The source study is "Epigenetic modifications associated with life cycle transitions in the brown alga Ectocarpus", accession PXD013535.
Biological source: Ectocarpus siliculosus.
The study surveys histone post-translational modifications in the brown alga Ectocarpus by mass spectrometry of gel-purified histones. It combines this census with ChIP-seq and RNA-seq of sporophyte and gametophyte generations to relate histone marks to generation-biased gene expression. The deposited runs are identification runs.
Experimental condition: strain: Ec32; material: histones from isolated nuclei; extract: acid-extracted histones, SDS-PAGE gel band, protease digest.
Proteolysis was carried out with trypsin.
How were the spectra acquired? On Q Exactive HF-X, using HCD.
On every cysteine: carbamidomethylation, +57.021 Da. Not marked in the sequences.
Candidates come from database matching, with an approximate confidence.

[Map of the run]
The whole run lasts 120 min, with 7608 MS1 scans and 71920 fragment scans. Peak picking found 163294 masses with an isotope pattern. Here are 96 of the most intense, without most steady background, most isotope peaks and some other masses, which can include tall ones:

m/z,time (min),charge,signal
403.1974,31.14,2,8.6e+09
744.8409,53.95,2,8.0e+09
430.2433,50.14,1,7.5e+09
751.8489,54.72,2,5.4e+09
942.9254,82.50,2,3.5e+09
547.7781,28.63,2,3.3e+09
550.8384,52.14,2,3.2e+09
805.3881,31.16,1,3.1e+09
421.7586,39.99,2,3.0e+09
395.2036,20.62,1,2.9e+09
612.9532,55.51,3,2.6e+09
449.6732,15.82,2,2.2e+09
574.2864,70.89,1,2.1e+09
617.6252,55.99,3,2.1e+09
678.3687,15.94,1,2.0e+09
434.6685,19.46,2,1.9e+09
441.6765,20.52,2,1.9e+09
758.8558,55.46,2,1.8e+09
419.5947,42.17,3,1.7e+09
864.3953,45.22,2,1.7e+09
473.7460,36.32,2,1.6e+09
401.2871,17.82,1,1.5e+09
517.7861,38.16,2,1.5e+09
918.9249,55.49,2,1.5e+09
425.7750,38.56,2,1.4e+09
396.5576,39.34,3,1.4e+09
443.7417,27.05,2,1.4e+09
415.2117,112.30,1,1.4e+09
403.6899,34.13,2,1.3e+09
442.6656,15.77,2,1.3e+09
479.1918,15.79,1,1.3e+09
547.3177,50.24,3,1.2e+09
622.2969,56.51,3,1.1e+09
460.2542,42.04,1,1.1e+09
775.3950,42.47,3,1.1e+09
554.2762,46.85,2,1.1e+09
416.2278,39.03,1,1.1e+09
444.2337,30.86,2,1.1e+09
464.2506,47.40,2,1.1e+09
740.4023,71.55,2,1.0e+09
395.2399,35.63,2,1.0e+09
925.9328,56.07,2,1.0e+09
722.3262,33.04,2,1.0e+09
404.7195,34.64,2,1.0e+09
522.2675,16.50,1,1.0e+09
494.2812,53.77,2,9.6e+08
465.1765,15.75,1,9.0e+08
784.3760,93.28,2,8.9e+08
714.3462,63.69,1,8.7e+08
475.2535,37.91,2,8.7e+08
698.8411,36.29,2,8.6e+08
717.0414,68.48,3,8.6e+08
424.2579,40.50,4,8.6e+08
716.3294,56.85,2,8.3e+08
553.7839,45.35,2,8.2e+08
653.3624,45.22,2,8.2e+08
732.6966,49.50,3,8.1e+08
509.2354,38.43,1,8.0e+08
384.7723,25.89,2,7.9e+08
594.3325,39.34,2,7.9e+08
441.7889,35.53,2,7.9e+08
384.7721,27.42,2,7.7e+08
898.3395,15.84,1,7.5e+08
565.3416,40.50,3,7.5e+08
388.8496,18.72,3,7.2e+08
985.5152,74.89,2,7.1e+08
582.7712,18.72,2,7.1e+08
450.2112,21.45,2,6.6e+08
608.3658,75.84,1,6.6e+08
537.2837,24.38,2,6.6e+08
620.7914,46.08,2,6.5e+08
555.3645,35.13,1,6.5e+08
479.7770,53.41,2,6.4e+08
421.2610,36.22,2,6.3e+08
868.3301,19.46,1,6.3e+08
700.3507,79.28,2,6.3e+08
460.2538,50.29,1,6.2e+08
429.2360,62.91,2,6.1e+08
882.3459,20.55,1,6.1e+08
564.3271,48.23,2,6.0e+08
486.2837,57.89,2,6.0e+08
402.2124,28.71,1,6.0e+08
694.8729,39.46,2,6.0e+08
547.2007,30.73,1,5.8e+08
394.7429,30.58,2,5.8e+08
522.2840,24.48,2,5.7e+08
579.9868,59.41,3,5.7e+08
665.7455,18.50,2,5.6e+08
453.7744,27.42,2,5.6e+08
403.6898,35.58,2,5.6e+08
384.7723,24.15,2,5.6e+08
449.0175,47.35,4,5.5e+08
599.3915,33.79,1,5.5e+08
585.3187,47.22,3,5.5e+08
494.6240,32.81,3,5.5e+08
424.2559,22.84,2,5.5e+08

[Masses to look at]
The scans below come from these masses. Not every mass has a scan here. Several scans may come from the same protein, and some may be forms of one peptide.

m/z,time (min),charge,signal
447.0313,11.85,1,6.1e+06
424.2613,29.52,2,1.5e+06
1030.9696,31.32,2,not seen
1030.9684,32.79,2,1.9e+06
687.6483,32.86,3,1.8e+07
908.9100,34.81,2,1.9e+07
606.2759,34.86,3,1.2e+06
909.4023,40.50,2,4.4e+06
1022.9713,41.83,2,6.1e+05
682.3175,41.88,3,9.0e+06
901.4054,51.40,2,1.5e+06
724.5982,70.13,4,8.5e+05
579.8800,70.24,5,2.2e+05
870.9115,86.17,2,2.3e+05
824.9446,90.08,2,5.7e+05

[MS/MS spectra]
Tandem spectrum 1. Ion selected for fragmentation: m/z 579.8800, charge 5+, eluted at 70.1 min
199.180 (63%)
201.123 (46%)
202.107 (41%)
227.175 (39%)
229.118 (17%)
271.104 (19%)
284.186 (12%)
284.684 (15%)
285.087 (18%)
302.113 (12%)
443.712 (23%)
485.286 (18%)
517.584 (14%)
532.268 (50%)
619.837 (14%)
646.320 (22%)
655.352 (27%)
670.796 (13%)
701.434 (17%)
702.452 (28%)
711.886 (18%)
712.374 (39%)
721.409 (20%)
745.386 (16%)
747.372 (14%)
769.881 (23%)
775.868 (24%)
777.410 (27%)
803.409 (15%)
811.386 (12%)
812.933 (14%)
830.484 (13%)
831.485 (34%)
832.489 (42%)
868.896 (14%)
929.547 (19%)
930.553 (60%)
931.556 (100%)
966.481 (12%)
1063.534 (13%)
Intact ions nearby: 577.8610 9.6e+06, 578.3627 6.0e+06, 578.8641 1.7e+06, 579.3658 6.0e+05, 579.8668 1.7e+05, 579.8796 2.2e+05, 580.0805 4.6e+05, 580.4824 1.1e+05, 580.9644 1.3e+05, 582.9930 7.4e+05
Assigned peaks:
| m/z | ion |
|---|---|
| 271.104 | y2 |
| 443.712 | y7^2+ |
| 670.796 | y11^2+ |
| 775.868 | y13^2+ |
| 517.584 | y13^3+ |
| 811.386 | y14^2+ |
| 868.896 | y15^2+ |
| 646.320 | b6 |
| 745.386 | b7 |
Best hit: YPSIQGVWDIDAPLHTTDIHVEHHD (0.90)

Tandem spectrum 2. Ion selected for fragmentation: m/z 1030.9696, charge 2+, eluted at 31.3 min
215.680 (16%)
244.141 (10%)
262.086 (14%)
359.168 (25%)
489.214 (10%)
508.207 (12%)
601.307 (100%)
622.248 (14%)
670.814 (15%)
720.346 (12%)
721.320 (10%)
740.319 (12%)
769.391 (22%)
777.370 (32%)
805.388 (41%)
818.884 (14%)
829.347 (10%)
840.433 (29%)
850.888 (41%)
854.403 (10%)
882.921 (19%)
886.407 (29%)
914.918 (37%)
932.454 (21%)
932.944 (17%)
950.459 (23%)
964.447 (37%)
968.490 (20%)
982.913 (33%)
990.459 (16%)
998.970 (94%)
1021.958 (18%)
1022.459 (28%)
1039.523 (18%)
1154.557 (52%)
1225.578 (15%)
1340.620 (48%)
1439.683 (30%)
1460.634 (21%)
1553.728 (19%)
Assigned peaks:
| m/z | ion |
|---|---|
| 508.207 | y5 |
| 622.248 | y6 |
| 721.320 | y7 |
| 1460.634 | y16 |
| 244.141 | b2 |
| 359.168 | b3 |
| 601.307 | b6 |
| 769.391 | b8 |
| 840.433 | b9 |
| 968.490 | b11 |
| 1039.523 | b12 |
| 1154.557 | b13 |
| 1340.620 | b15 |
| 670.814 | b15^2+ |
| 1439.683 | b16 |
| 720.346 | b16^2+ |
| 1553.728 | b17 |
| 777.370 | b17^2+ |
| 850.888 | b18^2+ |
| 886.407 | b19^2+ |
| 914.918 | b20^2+ |
| 964.447 | b21^2+ |
| 998.970 | prec-CH4SO^2+ |
| 1021.958 | prec-H2O^2+ |
| 1022.459 | prec-NH3^2+ |
| 262.086 | NM[Oxidation] internal |
Best hit: SRN[Deamidated]GGKPAAGAADADVNM[Oxidation]AGVD (0.98)

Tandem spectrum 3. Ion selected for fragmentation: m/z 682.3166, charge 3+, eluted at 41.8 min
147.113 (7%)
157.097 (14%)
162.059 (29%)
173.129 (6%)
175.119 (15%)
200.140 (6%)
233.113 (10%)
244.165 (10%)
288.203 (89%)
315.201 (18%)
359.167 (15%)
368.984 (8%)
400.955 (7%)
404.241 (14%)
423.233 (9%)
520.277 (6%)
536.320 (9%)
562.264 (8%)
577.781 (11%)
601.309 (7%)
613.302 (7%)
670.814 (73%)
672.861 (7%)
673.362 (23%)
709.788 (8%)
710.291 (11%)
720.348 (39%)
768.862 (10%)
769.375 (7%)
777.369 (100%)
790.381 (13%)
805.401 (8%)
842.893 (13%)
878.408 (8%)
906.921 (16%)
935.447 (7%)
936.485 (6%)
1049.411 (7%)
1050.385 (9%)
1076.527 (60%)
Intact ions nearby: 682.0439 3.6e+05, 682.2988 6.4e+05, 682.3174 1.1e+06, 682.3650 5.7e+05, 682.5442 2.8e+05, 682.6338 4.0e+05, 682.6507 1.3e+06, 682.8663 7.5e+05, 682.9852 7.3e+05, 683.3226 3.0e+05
Against scan 2, the neutral mass is about 16.00 Da lighter. Shared peaks include scan 2's b3, b6, b15^2+, b16^2+ and b17^2+. Moved by the same mass, divided by the ion's charge: that scan's b18^2+ to 842.893, b19^2+ to 878.408, b20^2+ to 906.921.
Assigned peaks:
| m/z | ion |
|---|---|
| 233.113 | y2 |
| 359.167 | b3 |
| 601.309 | b6 |
| 577.781 | b13^2+ |
| 613.302 | b14^2+ |
| 670.814 | b15^2+ |
| 720.348 | b16^2+ |
| 777.369 | b17^2+ |
| 842.893 | b18^2+ |
| 878.408 | b19^2+ |
| 906.921 | b20^2+ |
| 768.862 | b17-NH3^2+ |
| 157.097 | GV internal |
Best hit: SRN[Deamidated]GGKPAAGAADADVNMAGVD (0.95)

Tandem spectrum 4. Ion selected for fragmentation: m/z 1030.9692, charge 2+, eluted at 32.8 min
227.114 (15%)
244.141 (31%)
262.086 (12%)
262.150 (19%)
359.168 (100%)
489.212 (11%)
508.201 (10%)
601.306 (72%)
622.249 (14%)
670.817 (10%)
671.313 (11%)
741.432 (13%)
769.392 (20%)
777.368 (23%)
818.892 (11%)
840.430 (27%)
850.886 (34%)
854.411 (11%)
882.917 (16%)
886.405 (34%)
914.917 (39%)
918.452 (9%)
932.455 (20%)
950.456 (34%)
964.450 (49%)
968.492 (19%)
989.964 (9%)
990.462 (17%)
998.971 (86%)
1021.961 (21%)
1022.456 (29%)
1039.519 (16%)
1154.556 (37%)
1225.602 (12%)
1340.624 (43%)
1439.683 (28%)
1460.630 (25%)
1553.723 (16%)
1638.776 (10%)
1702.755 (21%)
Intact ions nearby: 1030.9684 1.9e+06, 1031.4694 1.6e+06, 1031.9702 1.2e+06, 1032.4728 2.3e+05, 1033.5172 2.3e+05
Same precursor as scan 2. Recurring here: scan 2's b17^2+, b18^2+, b19^2+, b20^2+, b21^2+, y5, y6 and y16.
Assigned peaks:
| m/z | ion |
|---|---|
| 508.201 | y5 |
| 622.249 | y6 |
| 1460.630 | y16 |
| 1702.755 | y19 |
| 244.141 | b2 |
| 359.168 | b3 |
| 601.306 | b6 |
| 769.392 | b8 |
| 840.430 | b9 |
| 968.492 | b11 |
| 1039.519 | b12 |
| 1154.556 | b13 |
| 1225.602 | b14 |
| 1340.624 | b15 |
| 670.817 | b15^2+ |
| 1439.683 | b16 |
| 1553.723 | b17 |
| 777.368 | b17^2+ |
| 850.886 | b18^2+ |
| 886.405 | b19^2+ |
| 914.917 | b20^2+ |
| 964.450 | b21^2+ |
| 1638.776 | y19-CH4SO |
| 227.114 | b2-NH3 |
| 998.971 | prec-CH4SO^2+ |
| 1021.961 | prec-H2O^2+ |
| 1022.456 | prec-NH3^2+ |
| 262.086 | NM[Oxidation] internal |
| 671.313 | b15^2+ isotope |
Best hit: SRN[Deamidated]GGKPAAGAADADVNM[Oxidation]AGVD (0.98)

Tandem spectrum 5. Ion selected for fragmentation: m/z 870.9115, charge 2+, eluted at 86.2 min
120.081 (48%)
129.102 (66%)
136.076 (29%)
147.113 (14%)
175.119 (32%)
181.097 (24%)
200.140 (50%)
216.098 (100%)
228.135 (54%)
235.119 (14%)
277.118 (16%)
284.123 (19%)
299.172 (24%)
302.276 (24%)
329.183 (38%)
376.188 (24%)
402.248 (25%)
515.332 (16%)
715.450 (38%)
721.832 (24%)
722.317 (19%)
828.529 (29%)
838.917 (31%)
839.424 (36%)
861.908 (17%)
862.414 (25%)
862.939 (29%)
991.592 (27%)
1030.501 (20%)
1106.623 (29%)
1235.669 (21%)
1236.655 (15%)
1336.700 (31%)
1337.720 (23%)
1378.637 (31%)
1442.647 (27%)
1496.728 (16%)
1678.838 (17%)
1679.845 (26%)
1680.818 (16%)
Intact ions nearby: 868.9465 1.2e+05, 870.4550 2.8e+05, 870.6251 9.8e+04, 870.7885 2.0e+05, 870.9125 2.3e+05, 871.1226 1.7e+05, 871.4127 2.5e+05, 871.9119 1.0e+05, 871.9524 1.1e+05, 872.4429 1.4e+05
Assigned peaks:
| m/z | ion |
|---|---|
| 175.119 | y1 |
| 402.248 | y3 |
| 515.332 | y4 |
| 715.450 | y6 |
| 828.529 | y7 |
| 991.592 | y8 |
| 1106.623 | y9 |
| 1235.669 | y10 |
| 1336.700 | y11 |
| 1496.728 | y12 |
| 181.097 | b2-CH4SO |
| 838.917 | prec-CH4SO^2+ |
| 861.908 | prec-H2O^2+ |
| 862.414 | prec-NH3^2+ |
| 136.076 | immonium Y |
| 839.424 | prec-CH4SO^2+ isotope |
Best hit: M[Oxidation]PCTEDYLSLILNR (0.90)

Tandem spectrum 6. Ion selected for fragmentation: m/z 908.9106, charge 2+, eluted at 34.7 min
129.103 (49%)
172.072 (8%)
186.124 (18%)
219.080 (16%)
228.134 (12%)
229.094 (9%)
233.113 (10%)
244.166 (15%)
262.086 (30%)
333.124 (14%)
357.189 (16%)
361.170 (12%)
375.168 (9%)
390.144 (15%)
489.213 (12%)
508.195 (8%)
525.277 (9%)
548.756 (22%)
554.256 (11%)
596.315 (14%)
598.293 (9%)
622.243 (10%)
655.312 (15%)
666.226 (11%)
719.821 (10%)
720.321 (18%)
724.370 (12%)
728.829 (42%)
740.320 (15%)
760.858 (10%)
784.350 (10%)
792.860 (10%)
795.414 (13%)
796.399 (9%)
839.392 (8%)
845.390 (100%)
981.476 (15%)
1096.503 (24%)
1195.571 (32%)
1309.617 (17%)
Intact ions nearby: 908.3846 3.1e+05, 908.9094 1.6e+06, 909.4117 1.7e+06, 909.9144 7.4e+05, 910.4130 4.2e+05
Against scan 4, the neutral mass is about 244.12 Da lighter. The peaks in common include scan 4's y6. Moved by the same mass: that scan's b6 to 357.189 (b4 here), b8 to 525.277 (b6 here), b9 to 596.315 (b7 here), b11 to 724.370 (b9 here), b12 to 795.414 (b10 here).
Assigned peaks:
| m/z | ion |
|---|---|
| 233.113 | y2 |
| 361.170 | y4 |
| 622.243 | y6 |
| 172.072 | b2 |
| 229.094 | b3 |
| 357.189 | b4 |
| 525.277 | b6 |
| 596.315 | b7 |
| 724.370 | b9 |
| 795.414 | b10 |
| 981.476 | b12 |
| 1096.503 | b13 |
| 548.756 | b13^2+ |
| 1195.571 | b14 |
| 598.293 | b14^2+ |
| 1309.617 | b15 |
| 655.312 | b15^2+ |
| 728.829 | b16^2+ |
| 792.860 | b18^2+ |
| 719.821 | b16-H2O^2+ |
| 720.321 | b16-NH3^2+ |
| 784.350 | b18-NH3^2+ |
| 186.124 | GK internal |
| 219.080 | M[Oxidation]A internal |
| 228.134 | AGV internal |
| 262.086 | NM[Oxidation] internal |
| 333.124 | NM[Oxidation]A internal |
| 375.168 | M[Oxidation]AGV internal |
| 390.144 | NM[Oxidation]AG internal |
Best hit: NGGKPAAGAADADVNM[Oxidation]AGVD (0.99)

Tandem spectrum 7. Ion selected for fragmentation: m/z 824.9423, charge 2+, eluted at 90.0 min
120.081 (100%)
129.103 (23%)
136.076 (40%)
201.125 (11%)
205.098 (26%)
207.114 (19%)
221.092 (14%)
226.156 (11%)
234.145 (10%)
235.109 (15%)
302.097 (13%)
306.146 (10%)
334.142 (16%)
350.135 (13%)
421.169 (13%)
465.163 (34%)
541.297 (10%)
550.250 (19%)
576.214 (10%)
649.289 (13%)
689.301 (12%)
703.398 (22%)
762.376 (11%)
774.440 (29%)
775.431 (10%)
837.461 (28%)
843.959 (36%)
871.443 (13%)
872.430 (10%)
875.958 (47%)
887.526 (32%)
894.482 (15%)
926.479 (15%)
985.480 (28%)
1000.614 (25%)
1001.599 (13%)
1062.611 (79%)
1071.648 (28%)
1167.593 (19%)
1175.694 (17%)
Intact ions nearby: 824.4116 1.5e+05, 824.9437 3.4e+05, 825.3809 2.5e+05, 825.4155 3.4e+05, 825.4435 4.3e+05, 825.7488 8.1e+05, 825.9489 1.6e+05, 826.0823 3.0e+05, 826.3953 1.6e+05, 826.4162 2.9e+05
Assigned peaks:
| m/z | ion |
|---|---|
| 234.145 | y2 |
| 703.398 | y7 |
| 774.440 | y8 |
| 887.526 | y9 |
| 1000.614 | y10 |
| 1071.648 | y11 |
| 221.092 | b2 |
| 350.135 | b3 |
| 465.163 | b4 |
| 649.289 | b6 |
| 762.376 | b7 |
| 129.103 | y1-H2O |
| 985.480 | b10-H2O |
| 302.097 | GED internal |
| 136.076 | immonium Y |
Best hit: YGEDIAILAGDALLSK (0.99)

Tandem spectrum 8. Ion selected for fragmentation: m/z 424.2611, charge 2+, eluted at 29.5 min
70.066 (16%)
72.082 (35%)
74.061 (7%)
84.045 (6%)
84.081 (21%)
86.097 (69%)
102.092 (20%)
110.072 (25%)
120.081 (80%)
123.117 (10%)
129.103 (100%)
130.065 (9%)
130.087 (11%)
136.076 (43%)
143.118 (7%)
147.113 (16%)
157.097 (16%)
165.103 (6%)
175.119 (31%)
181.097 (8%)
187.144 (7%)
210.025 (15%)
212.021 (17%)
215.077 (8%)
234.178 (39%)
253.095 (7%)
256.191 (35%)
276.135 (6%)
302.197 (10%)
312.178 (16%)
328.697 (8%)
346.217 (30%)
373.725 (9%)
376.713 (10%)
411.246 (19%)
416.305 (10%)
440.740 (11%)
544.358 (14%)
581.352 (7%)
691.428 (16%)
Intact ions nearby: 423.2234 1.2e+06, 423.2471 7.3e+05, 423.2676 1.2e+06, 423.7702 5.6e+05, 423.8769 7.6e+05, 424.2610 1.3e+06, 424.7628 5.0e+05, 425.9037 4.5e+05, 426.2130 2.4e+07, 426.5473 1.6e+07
Assigned peaks:
| m/z | ion |
|---|---|
| 147.113 | y1 |
| 544.358 | y4 |
| 691.428 | y5 |
| 346.217 | y5^2+ |
| 157.097 | b2 |
| 130.087 | y1-NH3 |
| 129.103 | a2 |
| 276.135 | FQ internal |
| 72.082 | immonium V |
| 84.045 | immonium Q-NH3 |
| 84.081 | immonium K-NH3 |
| 86.097 | immonium L/I |
| 120.081 | immonium F |
Best hit: GVFQLRK (0.70)

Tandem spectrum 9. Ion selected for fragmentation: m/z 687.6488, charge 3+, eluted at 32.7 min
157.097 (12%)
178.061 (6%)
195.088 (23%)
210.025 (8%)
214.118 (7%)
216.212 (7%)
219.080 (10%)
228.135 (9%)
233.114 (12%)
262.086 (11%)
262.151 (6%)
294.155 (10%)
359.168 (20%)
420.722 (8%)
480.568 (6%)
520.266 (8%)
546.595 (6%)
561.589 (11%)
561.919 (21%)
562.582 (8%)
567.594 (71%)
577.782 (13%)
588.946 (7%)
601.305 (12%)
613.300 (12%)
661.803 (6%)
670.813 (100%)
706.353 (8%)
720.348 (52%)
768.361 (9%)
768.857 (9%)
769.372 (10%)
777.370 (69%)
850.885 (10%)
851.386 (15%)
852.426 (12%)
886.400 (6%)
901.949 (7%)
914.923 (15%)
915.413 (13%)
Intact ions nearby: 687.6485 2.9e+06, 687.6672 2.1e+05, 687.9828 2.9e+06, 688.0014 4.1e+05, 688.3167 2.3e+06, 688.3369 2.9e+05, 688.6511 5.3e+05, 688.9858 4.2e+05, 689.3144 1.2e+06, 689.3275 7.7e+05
Same neutral mass as scan 2, in a different charge state. Shared peaks include scan 2's b3, b6, b15^2+, b16^2+, b17^2+, b18^2+, b19^2+ and b20^2+.
Assigned peaks:
| m/z | ion |
|---|---|
| 233.114 | y2 |
| 359.168 | b3 |
| 601.305 | b6 |
| 420.722 | b9^2+ |
| 520.266 | b12^2+ |
| 577.782 | b13^2+ |
| 613.300 | b14^2+ |
| 670.813 | b15^2+ |
| 720.348 | b16^2+ |
| 777.370 | b17^2+ |
| 850.885 | b18^2+ |
| 886.400 | b19^2+ |
| 914.923 | b20^2+ |
| 661.803 | b15-H2O^2+ |
| 768.361 | b17-H2O^2+ |
| 768.857 | b17-NH3^2+ |
| 157.097 | GV internal |
| 214.118 | VN internal |
| 219.080 | M[Oxidation]A internal |
| 228.135 | AGV internal |
| 262.086 | NM[Oxidation] internal |
| 851.386 | b18^2+ isotope |
Best hit: SRN[Deamidated]GGKPAAGAADADVNM[Oxidation]AGVD (0.98)

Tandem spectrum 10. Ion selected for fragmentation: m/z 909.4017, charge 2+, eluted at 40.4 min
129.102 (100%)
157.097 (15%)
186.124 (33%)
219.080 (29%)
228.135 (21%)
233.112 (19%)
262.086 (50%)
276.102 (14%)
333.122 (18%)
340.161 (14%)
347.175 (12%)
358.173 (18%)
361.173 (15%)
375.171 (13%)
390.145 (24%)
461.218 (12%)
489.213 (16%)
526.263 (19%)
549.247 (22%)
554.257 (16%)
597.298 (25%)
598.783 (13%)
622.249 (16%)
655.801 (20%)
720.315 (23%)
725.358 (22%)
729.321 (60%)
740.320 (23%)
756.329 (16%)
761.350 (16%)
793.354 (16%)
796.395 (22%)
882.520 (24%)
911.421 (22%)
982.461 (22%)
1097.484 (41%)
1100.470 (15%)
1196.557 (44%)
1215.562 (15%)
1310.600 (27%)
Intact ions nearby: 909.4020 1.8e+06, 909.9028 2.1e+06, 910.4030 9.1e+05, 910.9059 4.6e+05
Compared with scan 6, the neutral mass is about 0.98 Da heavier. Shared peaks include that scan's y2, y4 and y6. Shifted by that mass: that scan's b4 to 358.173, b6 to 526.263, b7 to 597.298, b9 to 725.358, b10 to 796.395.
Assigned peaks:
| m/z | ion |
|---|---|
| 233.112 | y2 |
| 361.173 | y4 |
| 622.249 | y6 |
| 358.173 | b4 |
| 526.263 | b6 |
| 597.298 | b7 |
| 725.358 | b9 |
| 796.395 | b10 |
| 911.421 | b11 |
| 982.461 | b12 |
| 1097.484 | b13 |
| 549.247 | b13^2+ |
| 1196.557 | b14 |
| 598.783 | b14^2+ |
| 1310.600 | b15 |
| 655.801 | b15^2+ |
| 729.321 | b16^2+ |
| 793.354 | b18^2+ |
| 340.161 | b4-H2O |
| 720.315 | b16-H2O^2+ |
| 756.329 | b17-NH3^2+ |
| 129.102 | GV-CO internal |
| 157.097 | GV internal |
| 186.124 | GK internal |
| 219.080 | M[Oxidation]A internal |
| 228.135 | AGV internal |
| 262.086 | NM[Oxidation] internal |
| 276.102 | M[Oxidation]AG internal |
| 333.122 | NM[Oxidation]A internal |
| 375.171 | M[Oxidation]AGV internal |
| 390.145 | NM[Oxidation]AG internal |
Best hit: N[Deamidated]GGKPAAGAADADVNM[Oxidation]AGVD (0.95)

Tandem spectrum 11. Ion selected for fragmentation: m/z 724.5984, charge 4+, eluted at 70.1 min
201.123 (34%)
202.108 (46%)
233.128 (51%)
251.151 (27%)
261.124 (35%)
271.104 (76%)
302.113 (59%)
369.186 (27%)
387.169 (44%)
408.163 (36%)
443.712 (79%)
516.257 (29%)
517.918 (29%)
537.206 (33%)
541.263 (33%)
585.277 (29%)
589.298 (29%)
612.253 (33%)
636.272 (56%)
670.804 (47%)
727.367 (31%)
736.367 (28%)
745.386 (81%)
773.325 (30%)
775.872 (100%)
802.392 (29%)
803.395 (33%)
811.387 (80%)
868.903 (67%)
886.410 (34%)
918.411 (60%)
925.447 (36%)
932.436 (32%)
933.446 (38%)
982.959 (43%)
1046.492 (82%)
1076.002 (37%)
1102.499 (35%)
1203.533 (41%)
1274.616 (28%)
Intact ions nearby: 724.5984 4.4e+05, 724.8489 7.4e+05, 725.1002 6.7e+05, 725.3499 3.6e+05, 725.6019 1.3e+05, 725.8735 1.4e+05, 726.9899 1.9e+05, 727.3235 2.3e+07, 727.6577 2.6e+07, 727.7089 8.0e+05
The same neutral mass as scan 1, in a different charge state and at about the same time. Shared peaks include that scan's b7, y2, y7^2+, y11^2+, y13^2+, y14^2+ and y15^2+.
Assigned peaks:
| m/z | ion |
|---|---|
| 271.104 | y2 |
| 408.163 | y3 |
| 537.206 | y4 |
| 636.272 | y5 |
| 773.325 | y6 |
| 387.169 | y6^2+ |
| 886.410 | y7 |
| 443.712 | y7^2+ |
| 1102.499 | y9 |
| 1203.533 | y10 |
| 670.804 | y11^2+ |
| 775.872 | y13^2+ |
| 811.387 | y14^2+ |
| 541.263 | y14^3+ |
| 868.903 | y15^2+ |
| 925.447 | y16^2+ |
| 982.959 | y17^2+ |
| 1076.002 | y18^2+ |
| 261.124 | b2 |
| 589.298 | b5 |
| 745.386 | b7 |
| 1046.492 | b9 |
| 1274.616 | b11 |
| 802.392 | y14-H2O^2+ |
| 233.128 | a2 |
| 201.123 | SI internal |
| 251.151 | LH internal |
| 302.113 | WD internal |
Best hit: YPSIQGVWDIDAPLHTTDIHVEHHD (0.99)

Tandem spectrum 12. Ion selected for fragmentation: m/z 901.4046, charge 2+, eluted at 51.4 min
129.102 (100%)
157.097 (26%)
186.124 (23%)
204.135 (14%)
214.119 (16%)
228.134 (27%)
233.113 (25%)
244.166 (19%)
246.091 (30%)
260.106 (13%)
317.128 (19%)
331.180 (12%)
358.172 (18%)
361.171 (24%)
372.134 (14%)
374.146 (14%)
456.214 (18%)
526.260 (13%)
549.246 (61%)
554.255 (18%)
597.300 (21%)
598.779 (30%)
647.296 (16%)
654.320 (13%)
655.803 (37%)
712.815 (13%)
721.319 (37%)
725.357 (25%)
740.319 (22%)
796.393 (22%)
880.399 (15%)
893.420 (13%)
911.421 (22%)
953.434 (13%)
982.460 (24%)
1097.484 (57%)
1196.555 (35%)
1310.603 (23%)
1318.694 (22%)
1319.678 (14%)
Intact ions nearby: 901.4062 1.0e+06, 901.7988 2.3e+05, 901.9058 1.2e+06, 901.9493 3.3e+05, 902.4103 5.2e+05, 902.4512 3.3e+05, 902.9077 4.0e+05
Relative to scan 10, the neutral mass is about 15.99 Da lighter. The peaks in common include scan 10's b13, b13^2+, b14, b14^2+, b15, b15^2+, y2 and y4. Shifted by that mass, divided by the ion's charge: scan 10's b16^2+ to 721.319.
Assigned peaks:
| m/z | ion |
|---|---|
| 233.113 | y2 |
| 361.171 | y4 |
| 358.172 | b4 |
| 526.260 | b6 |
| 597.300 | b7 |
| 654.320 | b8 |
| 725.357 | b9 |
| 796.393 | b10 |
| 911.421 | b11 |
| 456.214 | b11^2+ |
| 982.460 | b12 |
| 1097.484 | b13 |
| 549.246 | b13^2+ |
| 1196.555 | b14 |
| 598.779 | b14^2+ |
| 1310.603 | b15 |
| 655.803 | b15^2+ |
| 721.319 | b16^2+ |
| 712.815 | b16-NH3^2+ |
| 129.102 | GV-CO internal |
| 157.097 | GV internal |
| 186.124 | GK internal |
| 214.119 | VN internal |
| 228.134 | AGV internal |
| 246.091 | NM internal |
| 260.106 | MAG internal |
| 317.128 | NMA internal |
| 374.146 | NMAG internal |
Best hit: N[Deamidated]GGKPAAGAADADVNMAGVD (0.95)

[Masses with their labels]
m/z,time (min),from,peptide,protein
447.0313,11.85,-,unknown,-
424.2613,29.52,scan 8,GVFQLRK (uncertain),"Large ribosomal subunit protein mL43 (D7G779), if the peptide is right"
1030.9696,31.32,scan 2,SRN[Deamidated]GGKPAAGAADADVNM[Oxidation]AGVD,"50S ribosomal protein L24, chloroplastic (D7G8N0)"
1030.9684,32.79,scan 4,SRN[Deamidated]GGKPAAGAADADVNM[Oxidation]AGVD,"50S ribosomal protein L24, chloroplastic (D7G8N0)"
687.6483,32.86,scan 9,SRN[Deamidated]GGKPAAGAADADVNM[Oxidation]AGVD,"50S ribosomal protein L24, chloroplastic (D7G8N0)"
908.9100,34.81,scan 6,NGGKPAAGAADADVNM[Oxidation]AGVD,"50S ribosomal protein L24, chloroplastic (D7G8N0)"
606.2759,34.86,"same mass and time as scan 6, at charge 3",NGGKPAAGAADADVNM[Oxidation]AGVD,"50S ribosomal protein L24, chloroplastic (D7G8N0)"
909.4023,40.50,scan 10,N[Deamidated]GGKPAAGAADADVNM[Oxidation]AGVD,"50S ribosomal protein L24, chloroplastic (D7G8N0)"
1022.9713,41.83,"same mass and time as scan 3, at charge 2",SRN[Deamidated]GGKPAAGAADADVNMAGVD,"50S ribosomal protein L24, chloroplastic (D7G8N0)"
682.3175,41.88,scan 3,SRN[Deamidated]GGKPAAGAADADVNMAGVD,"50S ribosomal protein L24, chloroplastic (D7G8N0)"
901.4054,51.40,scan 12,N[Deamidated]GGKPAAGAADADVNMAGVD,"50S ribosomal protein L24, chloroplastic (D7G8N0)"
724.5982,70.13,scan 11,YPSIQGVWDIDAPLHTTDIHVEHHD,Large ribosomal subunit protein mL43 (D7G779)
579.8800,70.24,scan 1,YPSIQGVWDIDAPLHTTDIHVEHHD,Large ribosomal subunit protein mL43 (D7G779)
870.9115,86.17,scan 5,M[Oxidation]PCTEDYLSLILNR,"ALB of Bos taurus, a contaminant"
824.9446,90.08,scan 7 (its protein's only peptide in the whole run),YGEDIAILAGDALLSK,GGPPS1 (rests on one peptide)

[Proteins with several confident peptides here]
- Scans 2, 3, 4, 6, 9, 10 and 12: 2 peptides of 50S ribosomal protein L24, chloroplastic (Esi_0091_0005, D7G8N0). These scans cover residues 150-171 of its 171 residues.